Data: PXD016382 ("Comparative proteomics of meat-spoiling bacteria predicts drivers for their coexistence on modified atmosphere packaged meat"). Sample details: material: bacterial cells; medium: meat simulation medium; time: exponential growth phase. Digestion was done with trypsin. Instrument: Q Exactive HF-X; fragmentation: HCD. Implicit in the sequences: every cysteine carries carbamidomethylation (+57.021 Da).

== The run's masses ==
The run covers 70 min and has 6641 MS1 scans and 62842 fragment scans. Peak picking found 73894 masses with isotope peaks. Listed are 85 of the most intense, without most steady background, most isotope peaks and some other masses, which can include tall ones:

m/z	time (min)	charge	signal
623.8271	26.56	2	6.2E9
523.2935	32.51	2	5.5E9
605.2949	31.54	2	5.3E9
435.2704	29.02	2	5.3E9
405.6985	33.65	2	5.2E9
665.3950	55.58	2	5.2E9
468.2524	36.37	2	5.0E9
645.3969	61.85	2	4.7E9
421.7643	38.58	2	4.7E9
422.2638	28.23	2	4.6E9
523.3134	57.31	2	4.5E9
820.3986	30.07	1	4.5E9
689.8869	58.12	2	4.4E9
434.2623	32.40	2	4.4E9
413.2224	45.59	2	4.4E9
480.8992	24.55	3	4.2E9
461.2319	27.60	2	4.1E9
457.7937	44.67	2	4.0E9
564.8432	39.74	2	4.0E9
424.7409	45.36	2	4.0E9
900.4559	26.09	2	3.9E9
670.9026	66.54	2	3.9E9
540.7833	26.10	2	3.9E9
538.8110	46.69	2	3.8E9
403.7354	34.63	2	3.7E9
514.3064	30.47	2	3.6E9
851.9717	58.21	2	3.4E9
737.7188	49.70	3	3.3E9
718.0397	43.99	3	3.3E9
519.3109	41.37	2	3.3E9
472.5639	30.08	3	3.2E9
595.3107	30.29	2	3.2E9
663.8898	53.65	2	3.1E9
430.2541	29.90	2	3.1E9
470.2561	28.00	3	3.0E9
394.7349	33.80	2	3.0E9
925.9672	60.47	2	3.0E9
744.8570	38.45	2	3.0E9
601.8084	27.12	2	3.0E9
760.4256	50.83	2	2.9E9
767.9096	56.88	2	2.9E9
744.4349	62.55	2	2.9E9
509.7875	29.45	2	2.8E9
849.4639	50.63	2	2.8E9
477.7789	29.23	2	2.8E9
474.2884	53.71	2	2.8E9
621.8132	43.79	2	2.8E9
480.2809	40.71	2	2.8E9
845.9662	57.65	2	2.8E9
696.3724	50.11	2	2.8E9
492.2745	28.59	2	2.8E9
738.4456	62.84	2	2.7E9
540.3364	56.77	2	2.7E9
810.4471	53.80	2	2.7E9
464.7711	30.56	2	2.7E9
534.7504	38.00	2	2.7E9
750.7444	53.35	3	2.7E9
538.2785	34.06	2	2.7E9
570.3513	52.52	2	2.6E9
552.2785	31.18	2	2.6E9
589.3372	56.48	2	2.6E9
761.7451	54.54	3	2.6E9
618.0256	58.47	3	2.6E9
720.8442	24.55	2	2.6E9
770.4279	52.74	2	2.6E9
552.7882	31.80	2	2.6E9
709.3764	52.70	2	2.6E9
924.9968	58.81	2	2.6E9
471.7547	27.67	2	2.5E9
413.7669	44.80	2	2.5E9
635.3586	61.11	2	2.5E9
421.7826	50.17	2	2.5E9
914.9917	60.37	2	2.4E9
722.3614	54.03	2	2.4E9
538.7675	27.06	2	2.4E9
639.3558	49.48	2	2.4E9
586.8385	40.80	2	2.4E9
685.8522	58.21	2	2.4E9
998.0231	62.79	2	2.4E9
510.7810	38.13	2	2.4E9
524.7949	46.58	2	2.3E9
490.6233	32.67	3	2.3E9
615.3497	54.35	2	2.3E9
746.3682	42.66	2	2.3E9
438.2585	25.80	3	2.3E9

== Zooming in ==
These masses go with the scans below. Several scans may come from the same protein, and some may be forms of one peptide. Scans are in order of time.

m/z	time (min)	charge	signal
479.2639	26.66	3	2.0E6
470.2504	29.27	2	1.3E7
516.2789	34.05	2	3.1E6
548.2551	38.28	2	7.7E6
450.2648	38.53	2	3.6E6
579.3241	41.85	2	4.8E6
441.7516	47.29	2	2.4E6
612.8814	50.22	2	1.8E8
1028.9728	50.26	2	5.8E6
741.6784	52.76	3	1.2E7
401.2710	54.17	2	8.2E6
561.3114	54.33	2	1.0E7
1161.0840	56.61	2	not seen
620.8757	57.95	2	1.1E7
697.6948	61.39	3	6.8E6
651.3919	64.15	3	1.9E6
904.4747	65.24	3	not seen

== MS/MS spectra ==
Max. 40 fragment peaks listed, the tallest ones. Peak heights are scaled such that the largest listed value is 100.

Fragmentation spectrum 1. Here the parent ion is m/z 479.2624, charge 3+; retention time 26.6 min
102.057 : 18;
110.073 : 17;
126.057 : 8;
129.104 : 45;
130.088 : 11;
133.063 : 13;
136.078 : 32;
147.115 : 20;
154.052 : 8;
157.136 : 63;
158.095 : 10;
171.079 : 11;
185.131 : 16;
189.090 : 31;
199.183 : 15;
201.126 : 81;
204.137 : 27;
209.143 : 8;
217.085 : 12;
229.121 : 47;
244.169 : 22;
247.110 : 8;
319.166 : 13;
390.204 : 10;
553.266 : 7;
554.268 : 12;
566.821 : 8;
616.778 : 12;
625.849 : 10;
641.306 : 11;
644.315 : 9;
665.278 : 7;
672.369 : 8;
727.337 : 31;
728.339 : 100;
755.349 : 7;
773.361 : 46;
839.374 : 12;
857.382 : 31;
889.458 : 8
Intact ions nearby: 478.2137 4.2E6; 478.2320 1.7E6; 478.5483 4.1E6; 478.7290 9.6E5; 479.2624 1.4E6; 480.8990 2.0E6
Interpretation: no reliable match

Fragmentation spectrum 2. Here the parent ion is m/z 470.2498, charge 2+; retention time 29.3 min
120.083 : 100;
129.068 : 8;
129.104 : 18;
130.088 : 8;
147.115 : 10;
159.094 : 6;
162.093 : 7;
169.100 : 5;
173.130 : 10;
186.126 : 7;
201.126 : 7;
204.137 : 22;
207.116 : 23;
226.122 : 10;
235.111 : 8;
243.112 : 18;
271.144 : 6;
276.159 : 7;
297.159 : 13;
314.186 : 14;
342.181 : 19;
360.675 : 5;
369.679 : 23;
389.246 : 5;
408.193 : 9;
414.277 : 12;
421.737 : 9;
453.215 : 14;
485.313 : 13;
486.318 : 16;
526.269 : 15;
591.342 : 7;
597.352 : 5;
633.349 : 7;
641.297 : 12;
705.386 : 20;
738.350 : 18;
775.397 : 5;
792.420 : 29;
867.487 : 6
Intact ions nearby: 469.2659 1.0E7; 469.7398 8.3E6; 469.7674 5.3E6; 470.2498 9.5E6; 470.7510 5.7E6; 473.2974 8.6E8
Interpretation: FSNTTIEK
Estimated confidence: high, 99%
Other candidates: none
Protein: PucR family transcriptional regulator ligand-binding domain-containing protein (RAK27_04660, A0AAW9JRL6)
Fragment matches:
120.083 : 100 "Imm-F";
129.068 : 8 "unassigned";
129.104 : 18 "y1-H2O";
130.088 : 8 "y1-NH3";
147.115 : 10 "y1";
159.094 : 6 "unassigned";
162.093 : 7 "unassigned";
169.100 : 5 "unassigned";
173.130 : 10 "unassigned";
186.126 : 7 "unassigned";
201.126 : 7 "unassigned";
204.137 : 22 "unassigned";
207.116 : 23 "a2";
226.122 : 10 "unassigned";
235.111 : 8 "b2";
243.112 : 18 "unassigned";
271.144 : 6 "unassigned";
276.159 : 7 "y2";
297.159 : 13 "unassigned";
314.186 : 14 "unassigned";
342.181 : 19 "unassigned";
360.675 : 5 "unassigned";
369.679 : 23 "unassigned";
389.246 : 5 "y3";
408.193 : 9 "unassigned";
414.277 : 12 "unassigned";
421.737 : 9 "unassigned";
453.215 : 14 "unassigned";
485.313 : 13 "unassigned";
486.318 : 16 "unassigned";
526.269 : 15 "unassigned";
591.342 : 7 "y5";
597.352 : 5 "unassigned";
633.349 : 7 "unassigned";
641.297 : 12 "unassigned";
705.386 : 20 "y6";
738.350 : 18 "unassigned";
775.397 : 5 "y7-NH3";
792.420 : 29 "y7";
867.487 : 6 "unassigned"

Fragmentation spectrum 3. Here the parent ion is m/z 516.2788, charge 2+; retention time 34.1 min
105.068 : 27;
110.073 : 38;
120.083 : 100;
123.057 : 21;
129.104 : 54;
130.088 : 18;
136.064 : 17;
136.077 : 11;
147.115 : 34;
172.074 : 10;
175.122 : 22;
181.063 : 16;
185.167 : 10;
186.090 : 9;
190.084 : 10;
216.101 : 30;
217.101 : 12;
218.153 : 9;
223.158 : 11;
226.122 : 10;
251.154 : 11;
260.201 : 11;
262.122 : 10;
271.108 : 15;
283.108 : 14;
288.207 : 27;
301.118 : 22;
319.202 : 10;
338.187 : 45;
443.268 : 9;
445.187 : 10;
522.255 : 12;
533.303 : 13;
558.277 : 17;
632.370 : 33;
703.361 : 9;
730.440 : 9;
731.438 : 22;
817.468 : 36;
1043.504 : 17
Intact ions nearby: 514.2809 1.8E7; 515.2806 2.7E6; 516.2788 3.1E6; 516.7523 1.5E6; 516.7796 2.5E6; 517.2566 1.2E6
Interpretation: DGQVVDVTAK
Estimated confidence: high, 99%
Other candidates: none
Protein: Aminopeptidase (RAK27_08265, A0AAW9JPS3)
Fragment matches:
105.068 : 27 "unassigned";
110.073 : 38 "unassigned";
120.083 : 100 "unassigned";
123.057 : 21 "unassigned";
129.104 : 54 "y1-H2O";
130.088 : 18 "y1-NH3";
136.064 : 17 "unassigned";
136.077 : 11 "unassigned";
147.115 : 34 "y1";
172.074 : 10 "unassigned";
175.122 : 22 "unassigned";
181.063 : 16 "unassigned";
185.167 : 10 "unassigned";
186.090 : 9 "unassigned";
190.084 : 10 "unassigned";
216.101 : 30 "unassigned";
217.101 : 12 "unassigned";
218.153 : 9 "y2";
223.158 : 11 "unassigned";
226.122 : 10 "unassigned";
251.154 : 11 "unassigned";
260.201 : 11 "unassigned";
262.122 : 10 "unassigned";
271.108 : 15 "unassigned";
283.108 : 14 "b3-H2O";
288.207 : 27 "unassigned";
301.118 : 22 "b3";
319.202 : 10 "y3";
338.187 : 45 "unassigned";
443.268 : 9 "unassigned";
445.187 : 10 "unassigned";
522.255 : 12 "unassigned";
533.303 : 13 "y5";
558.277 : 17 "unassigned";
632.370 : 33 "y6";
703.361 : 9 "unassigned";
730.440 : 9 "unassigned";
731.438 : 22 "y7";
817.468 : 36 "unassigned";
1043.504 : 17 "unassigned"

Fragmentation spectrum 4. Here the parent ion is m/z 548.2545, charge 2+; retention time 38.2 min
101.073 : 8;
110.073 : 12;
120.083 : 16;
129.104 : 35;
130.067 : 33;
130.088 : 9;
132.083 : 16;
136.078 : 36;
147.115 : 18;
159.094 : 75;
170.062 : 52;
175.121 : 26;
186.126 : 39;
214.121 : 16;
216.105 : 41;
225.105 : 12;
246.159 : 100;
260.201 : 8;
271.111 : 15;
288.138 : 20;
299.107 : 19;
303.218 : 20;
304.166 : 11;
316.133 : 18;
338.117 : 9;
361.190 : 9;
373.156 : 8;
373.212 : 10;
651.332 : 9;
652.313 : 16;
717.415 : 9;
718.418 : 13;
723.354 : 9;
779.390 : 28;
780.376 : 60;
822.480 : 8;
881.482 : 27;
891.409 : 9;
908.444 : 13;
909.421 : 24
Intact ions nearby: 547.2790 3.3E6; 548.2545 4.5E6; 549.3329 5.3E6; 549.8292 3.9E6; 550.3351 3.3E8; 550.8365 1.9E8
Interpretation: WEGAGSFN[+0.9840]AR
Estimated confidence: high, 99%
Other candidates: none
Protein: Aminopeptidase (RAK27_08265, A0AAW9JPS3)
Fragment matches:
101.073 : 8 "unassigned";
110.073 : 12 "unassigned";
120.083 : 16 "Imm-F";
129.104 : 35 "unassigned";
130.067 : 33 "unassigned";
130.088 : 9 "unassigned";
132.083 : 16 "unassigned";
136.078 : 36 "unassigned";
147.115 : 18 "unassigned";
159.094 : 75 "Imm-W";
170.062 : 52 "unassigned";
175.121 : 26 "y1";
186.126 : 39 "unassigned";
214.121 : 16 "unassigned";
216.105 : 41 "unassigned";
225.105 : 12 "unassigned";
246.159 : 100 "y2";
260.201 : 8 "unassigned";
271.111 : 15 "unassigned";
288.138 : 20 "a2";
299.107 : 19 "unassigned";
303.218 : 20 "unassigned";
304.166 : 11 "unassigned";
316.133 : 18 "b2";
338.117 : 9 "unassigned";
361.190 : 9 "y3";
373.156 : 8 "b3";
373.212 : 10 "unassigned";
651.332 : 9 "unassigned";
652.313 : 16 "y6";
717.415 : 9 "unassigned";
718.418 : 13 "unassigned";
723.354 : 9 "y7";
779.390 : 28 "unassigned";
780.376 : 60 "y8";
822.480 : 8 "unassigned";
881.482 : 27 "unassigned";
891.409 : 9 "y9-H2O";
908.444 : 13 "unassigned";
909.421 : 24 "y9"

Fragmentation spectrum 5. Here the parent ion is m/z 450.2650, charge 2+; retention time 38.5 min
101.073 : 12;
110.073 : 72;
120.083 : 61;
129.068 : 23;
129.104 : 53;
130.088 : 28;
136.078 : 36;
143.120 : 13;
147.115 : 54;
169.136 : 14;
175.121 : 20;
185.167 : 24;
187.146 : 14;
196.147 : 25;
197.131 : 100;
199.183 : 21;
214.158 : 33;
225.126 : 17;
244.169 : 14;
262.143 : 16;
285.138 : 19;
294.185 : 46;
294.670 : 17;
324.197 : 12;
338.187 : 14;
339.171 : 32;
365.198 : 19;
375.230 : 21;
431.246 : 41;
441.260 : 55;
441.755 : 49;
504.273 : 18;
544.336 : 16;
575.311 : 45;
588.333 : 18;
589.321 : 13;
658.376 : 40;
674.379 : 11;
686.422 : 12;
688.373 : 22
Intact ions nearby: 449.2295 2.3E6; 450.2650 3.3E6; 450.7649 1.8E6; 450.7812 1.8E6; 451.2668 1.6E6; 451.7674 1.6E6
Interpretation: QINLHFK
Estimated confidence: fairly high, 90%
Other candidates: none
Protein: PucR family transcriptional regulator ligand-binding domain-containing protein (RAK27_04660, A0AAW9JRL6)
Fragment matches:
101.073 : 12 "a1";
110.073 : 72 "Imm-H";
120.083 : 61 "Imm-F";
129.068 : 23 "unassigned";
129.104 : 53 "unassigned";
130.088 : 28 "y1-NH3";
136.078 : 36 "unassigned";
143.120 : 13 "unassigned";
147.115 : 54 "y1";
169.136 : 14 "unassigned";
175.121 : 20 "unassigned";
185.167 : 24 "unassigned";
187.146 : 14 "unassigned";
196.147 : 25 "unassigned";
197.131 : 100 "unassigned";
199.183 : 21 "unassigned";
214.158 : 33 "a2";
225.126 : 17 "b2-NH3";
244.169 : 14 "unassigned";
262.143 : 16 "unassigned";
285.138 : 19 "unassigned";
294.185 : 46 "y2";
294.670 : 17 "b5-H2O²⁺";
324.197 : 12 "unassigned";
338.187 : 14 "b3-H2O";
339.171 : 32 "b3-NH3";
365.198 : 19 "unassigned";
375.230 : 21 "unassigned";
431.246 : 41 "y3";
441.260 : 55 "parent-H2O²⁺";
441.755 : 49 "unassigned";
504.273 : 18 "unassigned";
544.336 : 16 "unassigned";
575.311 : 45 "unassigned";
588.333 : 18 "b5-H2O";
589.321 : 13 "b5-NH3";
658.376 : 40 "y5";
674.379 : 11 "unassigned";
686.422 : 12 "unassigned";
688.373 : 22 "unassigned"

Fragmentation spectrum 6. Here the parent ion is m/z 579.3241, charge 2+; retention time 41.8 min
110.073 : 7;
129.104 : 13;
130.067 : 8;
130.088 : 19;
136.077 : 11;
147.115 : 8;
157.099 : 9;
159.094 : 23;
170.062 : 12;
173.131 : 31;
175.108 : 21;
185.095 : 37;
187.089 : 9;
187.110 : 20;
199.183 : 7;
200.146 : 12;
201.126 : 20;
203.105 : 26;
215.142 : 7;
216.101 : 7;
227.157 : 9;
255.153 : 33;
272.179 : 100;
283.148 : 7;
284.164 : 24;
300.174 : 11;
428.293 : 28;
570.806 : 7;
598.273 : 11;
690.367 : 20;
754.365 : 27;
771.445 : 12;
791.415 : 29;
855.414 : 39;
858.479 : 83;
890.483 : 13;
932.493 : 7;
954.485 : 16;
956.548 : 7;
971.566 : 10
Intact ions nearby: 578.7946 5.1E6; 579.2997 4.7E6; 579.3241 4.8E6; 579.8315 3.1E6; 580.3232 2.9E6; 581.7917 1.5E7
Interpretation: WISGANTPLAK
Estimated confidence: fairly high, 90%
Other candidates: none
Protein: Helix-turn-helix transcriptional regulator (RAK27_16630, A0AAW9JTU7)
Fragment matches:
110.073 : 7 "unassigned";
129.104 : 13 "y1-H2O";
130.067 : 8 "unassigned";
130.088 : 19 "y1-NH3";
136.077 : 11 "unassigned";
147.115 : 8 "y1";
157.099 : 9 "unassigned";
159.094 : 23 "Imm-W";
170.062 : 12 "unassigned";
173.131 : 31 "unassigned";
175.108 : 21 "unassigned";
185.095 : 37 "unassigned";
187.089 : 9 "unassigned";
187.110 : 20 "unassigned";
199.183 : 7 "unassigned";
200.146 : 12 "unassigned";
201.126 : 20 "y2-NH3";
203.105 : 26 "unassigned";
215.142 : 7 "unassigned";
216.101 : 7 "int. NT";
227.157 : 9 "unassigned";
255.153 : 33 "unassigned";
272.179 : 100 "a2";
283.148 : 7 "unassigned";
284.164 : 24 "unassigned";
300.174 : 11 "b2";
428.293 : 28 "y4";
570.806 : 7 "unassigned";
598.273 : 11 "unassigned";
690.367 : 20 "unassigned";
754.365 : 27 "unassigned";
771.445 : 12 "y8";
791.415 : 29 "unassigned";
855.414 : 39 "unassigned";
858.479 : 83 "y9";
890.483 : 13 "unassigned";
932.493 : 7 "unassigned";
954.485 : 16 "unassigned";
956.548 : 7 "unassigned";
971.566 : 10 "y10"

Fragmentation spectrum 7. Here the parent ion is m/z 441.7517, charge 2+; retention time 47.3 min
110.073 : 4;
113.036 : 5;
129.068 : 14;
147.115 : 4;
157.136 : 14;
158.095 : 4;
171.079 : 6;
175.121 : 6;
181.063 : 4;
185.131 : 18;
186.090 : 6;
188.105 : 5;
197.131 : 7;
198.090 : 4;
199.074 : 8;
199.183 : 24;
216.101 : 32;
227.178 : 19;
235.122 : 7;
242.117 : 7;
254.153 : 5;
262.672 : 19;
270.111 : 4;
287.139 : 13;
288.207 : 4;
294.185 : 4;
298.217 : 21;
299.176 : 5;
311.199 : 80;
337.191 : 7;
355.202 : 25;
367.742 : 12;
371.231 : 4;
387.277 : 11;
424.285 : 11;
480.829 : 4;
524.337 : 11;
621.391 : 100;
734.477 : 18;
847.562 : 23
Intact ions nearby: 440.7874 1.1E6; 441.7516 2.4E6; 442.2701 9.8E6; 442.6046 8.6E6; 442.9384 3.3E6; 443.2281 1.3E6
Interpretation: [-17.0265]-QINLHFK
Estimated confidence: fairly high, 90%
Other candidates: none
Protein: PucR family transcriptional regulator ligand-binding domain-containing protein (RAK27_04660, A0AAW9JRL6)
Fragment matches:
110.073 : 4 "Imm-H";
113.036 : 5 "unassigned";
129.068 : 14 "unassigned";
147.115 : 4 "y1";
157.136 : 14 "unassigned";
158.095 : 4 "unassigned";
171.079 : 6 "unassigned";
175.121 : 6 "unassigned";
181.063 : 4 "unassigned";
185.131 : 18 "unassigned";
186.090 : 6 "unassigned";
188.105 : 5 "unassigned";
197.131 : 7 "a2";
198.090 : 4 "unassigned";
199.074 : 8 "unassigned";
199.183 : 24 "unassigned";
216.101 : 32 "unassigned";
227.178 : 19 "unassigned";
235.122 : 7 "unassigned";
242.117 : 7 "unassigned";
254.153 : 5 "unassigned";
262.672 : 19 "unassigned";
270.111 : 4 "unassigned";
287.139 : 13 "unassigned";
288.207 : 4 "unassigned";
294.185 : 4 "y2";
298.217 : 21 "unassigned";
299.176 : 5 "unassigned";
311.199 : 80 "unassigned";
337.191 : 7 "unassigned";
355.202 : 25 "unassigned";
367.742 : 12 "unassigned";
371.231 : 4 "unassigned";
387.277 : 11 "unassigned";
424.285 : 11 "unassigned";
480.829 : 4 "unassigned";
524.337 : 11 "unassigned";
621.391 : 100 "unassigned";
734.477 : 18 "unassigned";
847.562 : 23 "unassigned"

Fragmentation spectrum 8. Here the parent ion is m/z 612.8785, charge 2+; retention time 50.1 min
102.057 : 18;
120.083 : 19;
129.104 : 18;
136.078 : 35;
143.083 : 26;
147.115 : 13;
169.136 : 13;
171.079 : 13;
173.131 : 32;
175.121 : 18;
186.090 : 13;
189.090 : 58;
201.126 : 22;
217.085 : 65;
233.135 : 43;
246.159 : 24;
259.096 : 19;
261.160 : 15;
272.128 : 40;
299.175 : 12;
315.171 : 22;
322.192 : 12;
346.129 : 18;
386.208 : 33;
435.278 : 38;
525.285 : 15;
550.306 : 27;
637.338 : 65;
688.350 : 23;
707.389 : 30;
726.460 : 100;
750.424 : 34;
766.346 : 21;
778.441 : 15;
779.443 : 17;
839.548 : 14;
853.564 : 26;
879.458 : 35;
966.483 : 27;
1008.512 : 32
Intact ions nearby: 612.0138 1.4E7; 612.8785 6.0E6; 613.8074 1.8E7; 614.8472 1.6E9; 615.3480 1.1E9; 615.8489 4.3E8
Interpretation: SLNALPAAGIGIK
Estimated confidence: fairly high, 90%
Other candidates: none
Protein: PucR family transcriptional regulator ligand-binding domain-containing protein (RAK27_04660, A0AAW9JRL6)
Fragment matches:
102.057 : 18 "unassigned";
120.083 : 19 "unassigned";
129.104 : 18 "y1-H2O";
136.078 : 35 "unassigned";
143.083 : 26 "unassigned";
147.115 : 13 "y1";
169.136 : 13 "unassigned";
171.079 : 13 "unassigned";
173.131 : 32 "a2";
175.121 : 18 "unassigned";
186.090 : 13 "unassigned";
189.090 : 58 "unassigned";
201.126 : 22 "b2";
217.085 : 65 "unassigned";
233.135 : 43 "unassigned";
246.159 : 24 "unassigned";
259.096 : 19 "unassigned";
261.160 : 15 "unassigned";
272.128 : 40 "unassigned";
299.175 : 12 "int. LNA";
315.171 : 22 "b3";
322.192 : 12 "unassigned";
346.129 : 18 "unassigned";
386.208 : 33 "b4";
435.278 : 38 "unassigned";
525.285 : 15 "unassigned";
550.306 : 27 "unassigned";
637.338 : 65 "unassigned";
688.350 : 23 "unassigned";
707.389 : 30 "unassigned";
726.460 : 100 "y8";
750.424 : 34 "unassigned";
766.346 : 21 "unassigned";
778.441 : 15 "unassigned";
779.443 : 17 "unassigned";
839.548 : 14 "y9";
853.564 : 26 "unassigned";
879.458 : 35 "unassigned";
966.483 : 27 "unassigned";
1008.512 : 32 "unassigned"

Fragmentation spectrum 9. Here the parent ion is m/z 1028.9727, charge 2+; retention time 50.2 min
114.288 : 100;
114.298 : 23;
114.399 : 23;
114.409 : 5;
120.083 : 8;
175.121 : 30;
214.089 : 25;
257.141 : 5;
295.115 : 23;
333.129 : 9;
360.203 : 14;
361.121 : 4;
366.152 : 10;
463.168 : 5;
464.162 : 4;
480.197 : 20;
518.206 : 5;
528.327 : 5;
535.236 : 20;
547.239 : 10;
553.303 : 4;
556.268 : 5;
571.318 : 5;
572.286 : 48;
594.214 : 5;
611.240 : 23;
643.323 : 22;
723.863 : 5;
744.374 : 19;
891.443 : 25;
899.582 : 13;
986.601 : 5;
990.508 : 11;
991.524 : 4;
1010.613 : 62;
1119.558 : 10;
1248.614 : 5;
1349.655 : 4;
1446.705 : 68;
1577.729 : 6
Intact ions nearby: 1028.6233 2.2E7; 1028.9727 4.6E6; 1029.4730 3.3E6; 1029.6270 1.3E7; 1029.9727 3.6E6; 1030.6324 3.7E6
Interpretation: FM[+15.9949]ANMPTEEVFTAPDANR
Estimated confidence: high, 99%
Other candidates: none
Protein: Aminopeptidase (RAK27_08265, A0AAW9JPS3)
Fragment matches:
114.288 : 100 "unassigned";
114.298 : 23 "unassigned";
114.399 : 23 "unassigned";
114.409 : 5 "unassigned";
120.083 : 8 "Imm-F";
175.121 : 30 "y1";
214.089 : 25 "unassigned";
257.141 : 5 "unassigned";
295.115 : 23 "b2";
333.129 : 9 "int. M[+15.9949]AN";
360.203 : 14 "y3";
361.121 : 4 "unassigned";
366.152 : 10 "b3";
463.168 : 5 "b4-NH3";
464.162 : 4 "unassigned";
480.197 : 20 "b4";
518.206 : 5 "unassigned";
528.327 : 5 "unassigned";
535.236 : 20 "unassigned";
547.239 : 10 "b5-CH4SO";
553.303 : 4 "unassigned";
556.268 : 5 "int. PTEEV";
571.318 : 5 "unassigned";
572.286 : 48 "y5";
594.214 : 5 "b5-NH3";
611.240 : 23 "b5";
643.323 : 22 "y6";
723.863 : 5 "y13²⁺";
744.374 : 19 "y7";
891.443 : 25 "y8";
899.582 : 13 "unassigned";
986.601 : 5 "unassigned";
990.508 : 11 "y9";
991.524 : 4 "unassigned";
1010.613 : 62 "unassigned";
1119.558 : 10 "y10";
1248.614 : 5 "unassigned";
1349.655 : 4 "y12";
1446.705 : 68 "y13";
1577.729 : 6 "unassigned"

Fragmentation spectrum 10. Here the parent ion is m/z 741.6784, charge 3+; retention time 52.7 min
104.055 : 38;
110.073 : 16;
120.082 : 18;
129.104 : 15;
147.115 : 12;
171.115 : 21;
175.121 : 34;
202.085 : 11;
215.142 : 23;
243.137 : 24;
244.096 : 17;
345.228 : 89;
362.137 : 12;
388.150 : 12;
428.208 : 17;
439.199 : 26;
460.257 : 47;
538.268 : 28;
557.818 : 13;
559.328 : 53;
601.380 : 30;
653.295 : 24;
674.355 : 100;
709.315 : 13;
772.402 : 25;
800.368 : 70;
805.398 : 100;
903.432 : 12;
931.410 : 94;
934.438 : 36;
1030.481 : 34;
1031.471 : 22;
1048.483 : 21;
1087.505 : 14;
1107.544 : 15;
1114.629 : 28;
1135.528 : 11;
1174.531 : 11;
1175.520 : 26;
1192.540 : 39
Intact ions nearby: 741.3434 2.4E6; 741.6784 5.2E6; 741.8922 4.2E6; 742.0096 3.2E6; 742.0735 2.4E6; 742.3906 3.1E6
Interpretation: SDVHVDFMVGSNEMDVDGIR isolated at M+1
Estimated confidence: high, 99%
Other candidates: none
Protein: Aminopeptidase (RAK27_08265, A0AAW9JPS3)
Fragment matches:
104.055 : 38 "Imm-M";
110.073 : 16 "Imm-H";
120.082 : 18 "Imm-F";
129.104 : 15 "unassigned";
147.115 : 12 "unassigned";
171.115 : 21 "int. GI";
175.121 : 34 "y1";
202.085 : 11 "int. SN";
215.142 : 23 "unassigned";
243.137 : 24 "unassigned";
244.096 : 17 "int. NE";
345.228 : 89 "y3";
362.137 : 12 "unassigned";
388.150 : 12 "int. GSNE";
428.208 : 17 "unassigned";
439.199 : 26 "b4";
460.257 : 47 "y4";
538.268 : 28 "b5";
557.818 : 13 "unassigned";
559.328 : 53 "y5";
601.380 : 30 "unassigned";
653.295 : 24 "b6";
674.355 : 100 "y6";
709.315 : 13 "b13²⁺";
772.402 : 25 "unassigned";
800.368 : 70 "b7";
805.398 : 100 "y7";
903.432 : 12 "unassigned";
931.410 : 94 "b8";
934.438 : 36 "y8";
1030.481 : 34 "b9";
1031.471 : 22 "unassigned";
1048.483 : 21 "y9";
1087.505 : 14 "b10";
1107.544 : 15 "unassigned";
1114.629 : 28 "unassigned";
1135.528 : 11 "y10";
1174.531 : 11 "b11";
1175.520 : 26 "y11-NH3";
1192.540 : 39 "y11"

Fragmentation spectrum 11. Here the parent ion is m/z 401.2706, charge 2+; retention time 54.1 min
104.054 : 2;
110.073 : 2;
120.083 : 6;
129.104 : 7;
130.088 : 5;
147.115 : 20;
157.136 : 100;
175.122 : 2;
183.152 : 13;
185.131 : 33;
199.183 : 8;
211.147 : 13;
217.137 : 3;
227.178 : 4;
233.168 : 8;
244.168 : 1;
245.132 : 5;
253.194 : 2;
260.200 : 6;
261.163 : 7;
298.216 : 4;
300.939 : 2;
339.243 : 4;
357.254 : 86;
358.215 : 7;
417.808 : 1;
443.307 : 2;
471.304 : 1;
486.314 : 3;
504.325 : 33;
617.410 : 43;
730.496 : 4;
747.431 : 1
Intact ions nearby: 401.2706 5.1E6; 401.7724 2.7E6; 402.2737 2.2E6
Interpretation: ALLFPIK
Estimated confidence: high, 99%
Other candidates: none
Protein: PucR family transcriptional regulator ligand-binding domain-containing protein (RAK27_04660, A0AAW9JRL6)
Fragment matches:
104.054 : 2 "unassigned";
110.073 : 2 "unassigned";
120.083 : 6 "Imm-F";
129.104 : 7 "y1-H2O";
130.088 : 5 "y1-NH3";
147.115 : 20 "y1";
157.136 : 100 "a2";
175.122 : 2 "unassigned";
183.152 : 13 "int. PI-CO";
185.131 : 33 "b2";
199.183 : 8 "int. LL-CO";
211.147 : 13 "int. PI";
217.137 : 3 "int. FP-CO";
227.178 : 4 "int. LL";
233.168 : 8 "int. LF-CO";
244.168 : 1 "unassigned";
245.132 : 5 "int. FP";
253.194 : 2 "unassigned";
260.200 : 6 "y2";
261.163 : 7 "int. LF";
298.216 : 4 "b3";
300.939 : 2 "unassigned";
339.243 : 4 "y3-H2O";
357.254 : 86 "y3";
358.215 : 7 "int. LFP";
417.808 : 1 "unassigned";
443.307 : 2 "unassigned";
471.304 : 1 "int. LLFP";
486.314 : 3 "y4-H2O";
504.325 : 33 "y4";
617.410 : 43 "y5";
730.496 : 4 "y6";
747.431 : 1 "unassigned"

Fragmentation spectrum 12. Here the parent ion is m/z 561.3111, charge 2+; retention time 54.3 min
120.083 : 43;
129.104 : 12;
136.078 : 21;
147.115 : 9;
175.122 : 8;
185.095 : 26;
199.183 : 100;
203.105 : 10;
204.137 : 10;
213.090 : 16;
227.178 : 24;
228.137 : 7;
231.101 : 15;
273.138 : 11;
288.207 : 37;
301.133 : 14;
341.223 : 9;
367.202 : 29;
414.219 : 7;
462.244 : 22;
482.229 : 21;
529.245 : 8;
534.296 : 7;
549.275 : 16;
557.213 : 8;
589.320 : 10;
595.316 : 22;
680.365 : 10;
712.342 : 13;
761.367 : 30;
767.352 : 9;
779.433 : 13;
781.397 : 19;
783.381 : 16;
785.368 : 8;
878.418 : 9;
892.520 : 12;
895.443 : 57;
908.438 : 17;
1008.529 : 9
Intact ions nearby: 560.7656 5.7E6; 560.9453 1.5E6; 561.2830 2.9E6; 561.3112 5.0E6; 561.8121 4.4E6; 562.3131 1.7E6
Interpretation: LINWLDYGK
Estimated confidence: high, 99%
Other candidates: none
Protein: PucR family transcriptional regulator ligand-binding domain-containing protein (RAK27_04660, A0AAW9JRL6)
Fragment matches:
120.083 : 43 "unassigned";
129.104 : 12 "y1-H2O";
136.078 : 21 "Imm-Y";
147.115 : 9 "y1";
175.122 : 8 "unassigned";
185.095 : 26 "unassigned";
199.183 : 100 "a2";
203.105 : 10 "unassigned";
204.137 : 10 "y2";
213.090 : 16 "unassigned";
227.178 : 24 "b2";
228.137 : 7 "int. IN";
231.101 : 15 "unassigned";
273.138 : 11 "int. NW-CO";
288.207 : 37 "unassigned";
301.133 : 14 "int. NW";
341.223 : 9 "b3";
367.202 : 29 "y3";
414.219 : 7 "int. INW";
462.244 : 22 "unassigned";
482.229 : 21 "y4";
529.245 : 8 "int. NWLD";
534.296 : 7 "unassigned";
549.275 : 16 "unassigned";
557.213 : 8 "unassigned";
589.320 : 10 "unassigned";
595.316 : 22 "y5";
680.365 : 10 "unassigned";
712.342 : 13 "unassigned";
761.367 : 30 "unassigned";
767.352 : 9 "unassigned";
779.433 : 13 "unassigned";
781.397 : 19 "y6";
783.381 : 16 "unassigned";
785.368 : 8 "unassigned";
878.418 : 9 "y7-NH3";
892.520 : 12 "unassigned";
895.443 : 57 "y7";
908.438 : 17 "unassigned";
1008.529 : 9 "y8"

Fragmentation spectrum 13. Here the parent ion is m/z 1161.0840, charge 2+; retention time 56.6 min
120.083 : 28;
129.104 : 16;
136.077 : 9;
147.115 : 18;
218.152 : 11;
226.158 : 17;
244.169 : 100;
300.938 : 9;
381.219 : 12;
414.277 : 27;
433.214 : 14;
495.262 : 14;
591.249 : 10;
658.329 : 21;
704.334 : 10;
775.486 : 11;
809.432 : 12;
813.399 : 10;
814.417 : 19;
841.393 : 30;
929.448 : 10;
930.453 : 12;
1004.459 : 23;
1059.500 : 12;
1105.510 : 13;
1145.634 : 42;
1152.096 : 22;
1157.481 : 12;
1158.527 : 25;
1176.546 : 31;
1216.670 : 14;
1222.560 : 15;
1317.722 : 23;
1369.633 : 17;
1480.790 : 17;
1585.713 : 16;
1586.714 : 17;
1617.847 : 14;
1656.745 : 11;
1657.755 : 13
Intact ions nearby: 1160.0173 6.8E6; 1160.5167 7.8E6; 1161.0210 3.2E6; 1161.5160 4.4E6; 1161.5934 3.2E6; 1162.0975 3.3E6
Interpretation: EQFDALHYTAPGTDFTIGLPK
Estimated confidence: fairly high, 90%
Other candidates: none
Protein: Aminopeptidase (RAK27_08265, A0AAW9JPS3)
Fragment matches:
120.083 : 28 "Imm-F";
129.104 : 16 "y1-H2O";
136.077 : 9 "Imm-Y";
147.115 : 18 "y1";
218.152 : 11 "unassigned";
226.158 : 17 "y2-H2O";
244.169 : 100 "y2";
300.938 : 9 "unassigned";
381.219 : 12 "unassigned";
414.277 : 27 "y4";
433.214 : 14 "unassigned";
495.262 : 14 "unassigned";
591.249 : 10 "b5";
658.329 : 21 "unassigned";
704.334 : 10 "b6";
775.486 : 11 "y7";
809.432 : 12 "y15²⁺";
813.399 : 10 "a7";
814.417 : 19 "unassigned";
841.393 : 30 "b7";
929.448 : 10 "unassigned";
930.453 : 12 "unassigned";
1004.459 : 23 "b8";
1059.500 : 12 "unassigned";
1105.510 : 13 "b9";
1145.634 : 42 "y11";
1152.096 : 22 "unassigned";
1157.481 : 12 "unassigned";
1158.527 : 25 "b10-H2O";
1176.546 : 31 "b10";
1216.670 : 14 "y12";
1222.560 : 15 "unassigned";
1317.722 : 23 "y13";
1369.633 : 17 "unassigned";
1480.790 : 17 "y14";
1585.713 : 16 "unassigned";
1586.714 : 17 "unassigned";
1617.847 : 14 "y15";
1656.745 : 11 "unassigned";
1657.755 : 13 "unassigned"
Apparently also in the isolation window: LGFDCAASEFYENGVYNYAK (2+), giving y2 = 218.152, y3 = 381.219, b4 = 433.214, y4 = 495.262, y5 = 658.329, y7 = 814.417

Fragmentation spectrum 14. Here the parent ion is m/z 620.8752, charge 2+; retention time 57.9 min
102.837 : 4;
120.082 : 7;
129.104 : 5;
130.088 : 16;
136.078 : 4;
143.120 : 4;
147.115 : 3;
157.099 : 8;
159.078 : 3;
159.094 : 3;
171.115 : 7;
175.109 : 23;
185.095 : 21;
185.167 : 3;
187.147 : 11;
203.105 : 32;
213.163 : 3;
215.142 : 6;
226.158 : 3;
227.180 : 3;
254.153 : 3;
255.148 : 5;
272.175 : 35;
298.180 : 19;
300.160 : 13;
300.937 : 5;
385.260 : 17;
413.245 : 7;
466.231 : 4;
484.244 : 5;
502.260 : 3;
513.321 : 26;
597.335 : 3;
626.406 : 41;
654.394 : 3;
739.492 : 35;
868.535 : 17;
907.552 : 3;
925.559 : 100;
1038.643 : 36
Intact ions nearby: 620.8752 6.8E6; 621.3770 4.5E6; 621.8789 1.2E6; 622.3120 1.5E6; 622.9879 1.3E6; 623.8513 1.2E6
Interpretation: TTIGELLQIPR
Estimated confidence: high, 99%
Other candidates: none
Protein: PucR family transcriptional regulator ligand-binding domain-containing protein (RAK27_04660, A0AAW9JRL6)
Fragment matches:
102.837 : 4 "unassigned";
120.082 : 7 "unassigned";
129.104 : 5 "unassigned";
130.088 : 16 "unassigned";
136.078 : 4 "unassigned";
143.120 : 4 "int. IG-CO";
147.115 : 3 "unassigned";
157.099 : 8 "unassigned";
159.078 : 3 "unassigned";
159.094 : 3 "unassigned";
171.115 : 7 "int. IG";
175.109 : 23 "a2";
185.095 : 21 "b2-H2O";
185.167 : 3 "unassigned";
187.147 : 11 "int. TI-CO";
203.105 : 32 "b2";
213.163 : 3 "unassigned";
215.142 : 6 "int. TI";
226.158 : 3 "unassigned";
227.180 : 3 "int. LL";
254.153 : 3 "unassigned";
255.148 : 5 "y2-NH3";
272.175 : 35 "y2";
298.180 : 19 "b3-H2O";
300.160 : 13 "int. IGE";
300.937 : 5 "unassigned";
385.260 : 17 "y3";
413.245 : 7 "int. IGEL";
466.231 : 4 "unassigned";
484.244 : 5 "b5-H2O";
502.260 : 3 "b5";
513.321 : 26 "y4";
597.335 : 3 "b6-H2O";
626.406 : 41 "y5";
654.394 : 3 "unassigned";
739.492 : 35 "y6";
868.535 : 17 "y7";
907.552 : 3 "y8-H2O";
925.559 : 100 "y8";
1038.643 : 36 "y9"

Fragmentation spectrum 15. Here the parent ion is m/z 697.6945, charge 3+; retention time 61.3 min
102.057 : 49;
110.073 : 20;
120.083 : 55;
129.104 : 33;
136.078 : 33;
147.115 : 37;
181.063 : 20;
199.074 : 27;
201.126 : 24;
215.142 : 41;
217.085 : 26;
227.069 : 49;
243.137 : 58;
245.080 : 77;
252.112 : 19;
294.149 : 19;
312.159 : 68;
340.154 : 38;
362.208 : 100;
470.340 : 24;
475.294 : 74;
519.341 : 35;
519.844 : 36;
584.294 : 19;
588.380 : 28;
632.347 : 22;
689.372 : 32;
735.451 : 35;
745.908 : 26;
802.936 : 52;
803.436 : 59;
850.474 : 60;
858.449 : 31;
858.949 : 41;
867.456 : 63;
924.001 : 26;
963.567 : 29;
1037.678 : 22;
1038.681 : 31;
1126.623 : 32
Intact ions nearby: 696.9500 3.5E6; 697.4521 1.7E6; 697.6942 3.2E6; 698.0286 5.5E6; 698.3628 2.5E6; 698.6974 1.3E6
Interpretation: EDIENINHYIDFIISQK
Estimated confidence: high, 99%
Other candidates: none
Protein: Helix-turn-helix transcriptional regulator (RAK27_16630, A0AAW9JTU7)
Fragment matches:
102.057 : 49 "a1";
110.073 : 20 "Imm-H";
120.083 : 55 "Imm-F";
129.104 : 33 "y1-H2O";
136.078 : 33 "Imm-Y";
147.115 : 37 "y1";
181.063 : 20 "unassigned";
199.074 : 27 "unassigned";
201.126 : 24 "int. IS";
215.142 : 41 "int. IE-CO";
217.085 : 26 "a2";
227.069 : 49 "b2-H2O";
243.137 : 58 "int. IE";
245.080 : 77 "b2";
252.112 : 19 "int. NH";
294.149 : 19 "unassigned";
312.159 : 68 "unassigned";
340.154 : 38 "b3-H2O";
362.208 : 100 "y3";
470.340 : 24 "unassigned";
475.294 : 74 "y4";
519.341 : 35 "unassigned";
519.844 : 36 "unassigned";
584.294 : 19 "unassigned";
588.380 : 28 "y5";
632.347 : 22 "y10²⁺";
689.372 : 32 "y11²⁺";
735.451 : 35 "y6";
745.908 : 26 "y12²⁺";
802.936 : 52 "y13²⁺";
803.436 : 59 "y13²⁺+i";
850.474 : 60 "y7";
858.449 : 31 "y14-H2O²⁺";
858.949 : 41 "y14-NH3²⁺";
867.456 : 63 "y14²⁺";
924.001 : 26 "y15²⁺";
963.567 : 29 "y8";
1037.678 : 22 "unassigned";
1038.681 : 31 "unassigned";
1126.623 : 32 "y9"

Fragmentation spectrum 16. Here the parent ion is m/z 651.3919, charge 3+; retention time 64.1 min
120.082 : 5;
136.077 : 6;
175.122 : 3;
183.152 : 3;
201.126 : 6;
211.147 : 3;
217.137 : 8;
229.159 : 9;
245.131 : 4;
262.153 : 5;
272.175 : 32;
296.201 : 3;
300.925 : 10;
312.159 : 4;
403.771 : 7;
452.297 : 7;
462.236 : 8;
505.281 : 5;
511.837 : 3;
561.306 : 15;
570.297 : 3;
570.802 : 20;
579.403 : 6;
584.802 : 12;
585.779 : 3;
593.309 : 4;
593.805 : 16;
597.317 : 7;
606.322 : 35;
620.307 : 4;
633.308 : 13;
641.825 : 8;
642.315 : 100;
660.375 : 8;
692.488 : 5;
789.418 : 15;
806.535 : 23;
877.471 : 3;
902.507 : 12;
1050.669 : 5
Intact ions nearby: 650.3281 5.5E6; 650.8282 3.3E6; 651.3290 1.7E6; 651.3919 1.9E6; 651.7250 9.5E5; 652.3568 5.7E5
Interpretation: RPVLLINPFLEVVAESR
Estimated confidence: high, 99%
Other candidates: none
Protein: PucR family transcriptional regulator ligand-binding domain-containing protein (RAK27_04660, A0AAW9JRL6)
Fragment matches:
120.082 : 5 "Imm-F";
136.077 : 6 "unassigned";
175.122 : 3 "y1";
183.152 : 3 "unassigned";
201.126 : 6 "unassigned";
211.147 : 3 "unassigned";
217.137 : 8 "unassigned";
229.159 : 9 "unassigned";
245.131 : 4 "y2-NH3";
262.153 : 5 "y2";
272.175 : 32 "unassigned";
296.201 : 3 "unassigned";
300.925 : 10 "unassigned";
312.159 : 4 "unassigned";
403.771 : 7 "b7²⁺";
452.297 : 7 "b8²⁺";
462.236 : 8 "y4";
505.281 : 5 "unassigned";
511.837 : 3 "unassigned";
561.306 : 15 "y5";
570.297 : 3 "unassigned";
570.802 : 20 "unassigned";
579.403 : 6 "b5";
584.802 : 12 "unassigned";
585.779 : 3 "unassigned";
593.309 : 4 "unassigned";
593.805 : 16 "unassigned";
597.317 : 7 "unassigned";
606.322 : 35 "unassigned";
620.307 : 4 "unassigned";
633.308 : 13 "unassigned";
641.825 : 8 "unassigned";
642.315 : 100 "unassigned";
660.375 : 8 "y6";
692.488 : 5 "b6";
789.418 : 15 "y7";
806.535 : 23 "b7";
877.471 : 3 "unassigned";
902.507 : 12 "y8";
1050.669 : 5 "b9"

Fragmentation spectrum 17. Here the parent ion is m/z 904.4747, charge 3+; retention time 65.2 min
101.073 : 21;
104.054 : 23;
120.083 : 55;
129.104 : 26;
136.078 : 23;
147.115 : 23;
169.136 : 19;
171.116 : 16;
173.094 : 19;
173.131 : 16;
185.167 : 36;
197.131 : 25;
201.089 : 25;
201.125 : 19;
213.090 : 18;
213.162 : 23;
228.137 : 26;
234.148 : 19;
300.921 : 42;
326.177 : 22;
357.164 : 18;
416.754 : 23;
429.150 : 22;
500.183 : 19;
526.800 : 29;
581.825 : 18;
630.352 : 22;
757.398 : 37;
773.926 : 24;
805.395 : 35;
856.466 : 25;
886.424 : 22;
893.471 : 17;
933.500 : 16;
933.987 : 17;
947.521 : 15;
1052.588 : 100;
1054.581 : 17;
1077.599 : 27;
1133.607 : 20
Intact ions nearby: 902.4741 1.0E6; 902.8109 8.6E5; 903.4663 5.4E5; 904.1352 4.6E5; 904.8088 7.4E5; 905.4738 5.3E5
Interpretation: EAMDALDISLKEDVQPVVTFFQSK isolated at M+1
Estimated confidence: fairly high, 90%
Other candidates: none
Protein: PucR family transcriptional regulator ligand-binding domain-containing protein (RAK27_04660, A0AAW9JRL6)
Fragment matches:
101.073 : 21 "Imm-Q";
104.054 : 23 "Imm-M";
120.083 : 55 "Imm-F";
129.104 : 26 "y1-H2O";
136.078 : 23 "unassigned";
147.115 : 23 "y1";
169.136 : 19 "int. PV-CO";
171.116 : 16 "unassigned";
173.094 : 19 "a2";
173.131 : 16 "int. IS-CO";
185.167 : 36 "unassigned";
197.131 : 25 "int. PV";
201.089 : 25 "b2";
201.125 : 19 "int. IS";
213.090 : 18 "unassigned";
213.162 : 23 "unassigned";
228.137 : 26 "int. VQ";
234.148 : 19 "y2";
300.921 : 42 "unassigned";
326.177 : 22 "unassigned";
357.164 : 18 "unassigned";
416.754 : 23 "unassigned";
429.150 : 22 "b4-H2O";
500.183 : 19 "b5-H2O";
526.800 : 29 "y9²⁺";
581.825 : 18 "y10-H2O²⁺";
630.352 : 22 "unassigned";
757.398 : 37 "y6";
773.926 : 24 "unassigned";
805.395 : 35 "unassigned";
856.466 : 25 "y7";
886.424 : 22 "unassigned";
893.471 : 17 "unassigned";
933.500 : 16 "unassigned";
933.987 : 17 "unassigned";
947.521 : 15 "unassigned";
1052.588 : 100 "y9";
1054.581 : 17 "unassigned";
1077.599 : 27 "unassigned";
1133.607 : 20 "unassigned"

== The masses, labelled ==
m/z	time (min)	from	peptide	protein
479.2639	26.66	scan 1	no label	-
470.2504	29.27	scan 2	FSNTTIEK	PucR family transcriptional regulator ligand-binding domain-containing protein (A0AAW9JRL6)
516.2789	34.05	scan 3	DGQVVDVTAK	Aminopeptidase (A0AAW9JPS3)
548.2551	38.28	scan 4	WEGAGSFN[+0.9840]AR	Aminopeptidase (A0AAW9JPS3)
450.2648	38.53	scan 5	QINLHFK	PucR family transcriptional regulator ligand-binding domain-containing protein (A0AAW9JRL6)
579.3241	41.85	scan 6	WISGANTPLAK	Helix-turn-helix transcriptional regulator (A0AAW9JTU7)
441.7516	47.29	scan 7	[-17.0265]-QINLHFK	PucR family transcriptional regulator ligand-binding domain-containing protein (A0AAW9JRL6)
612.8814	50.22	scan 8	SLNALPAAGIGIK	PucR family transcriptional regulator ligand-binding domain-containing protein (A0AAW9JRL6)
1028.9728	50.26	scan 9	FM[+15.9949]ANMPTEEVFTAPDANR	Aminopeptidase (A0AAW9JPS3)
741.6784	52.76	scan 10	SDVHVDFMVGSNEMDVDGIR isolated at M+1	Aminopeptidase (A0AAW9JPS3)
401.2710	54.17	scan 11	ALLFPIK	PucR family transcriptional regulator ligand-binding domain-containing protein (A0AAW9JRL6)
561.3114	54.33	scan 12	LINWLDYGK	PucR family transcriptional regulator ligand-binding domain-containing protein (A0AAW9JRL6)
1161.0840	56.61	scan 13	EQFDALHYTAPGTDFTIGLPK	Aminopeptidase (A0AAW9JPS3)
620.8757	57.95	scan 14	TTIGELLQIPR	PucR family transcriptional regulator ligand-binding domain-containing protein (A0AAW9JRL6)
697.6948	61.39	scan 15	EDIENINHYIDFIISQK	Helix-turn-helix transcriptional regulator (A0AAW9JTU7)
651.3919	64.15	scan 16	RPVLLINPFLEVVAESR	PucR family transcriptional regulator ligand-binding domain-containing protein (A0AAW9JRL6)
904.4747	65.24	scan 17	EAMDALDISLKEDVQPVVTFFQSK isolated at M+1	PucR family transcriptional regulator ligand-binding domain-containing protein (A0AAW9JRL6)

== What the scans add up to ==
- Scans 2, 5, 7, 8, 11, 12, 14, 16 and 17: 8 peptides of PucR family transcriptional regulator ligand-binding domain-containing protein (RAK27_04660, A0AAW9JRL6). These scans cover residues 2-12, 70-82, 166-182, 190-197, 301-309, 353-359, 361-367 and 422-445 of its 546 residues.
- Scans 3, 4, 9, 10 and 13: 5 peptides of Aminopeptidase (RAK27_08265, A0AAW9JPS3). These scans cover residues 208-228, 232-241, 245-262, 289-298 and 378-397 of its 412 residues.
- Scans 6 and 15: 2 peptides of Helix-turn-helix transcriptional regulator (RAK27_16630, A0AAW9JTU7). These scans cover residues 39-49 and 98-114 of its 118 residues.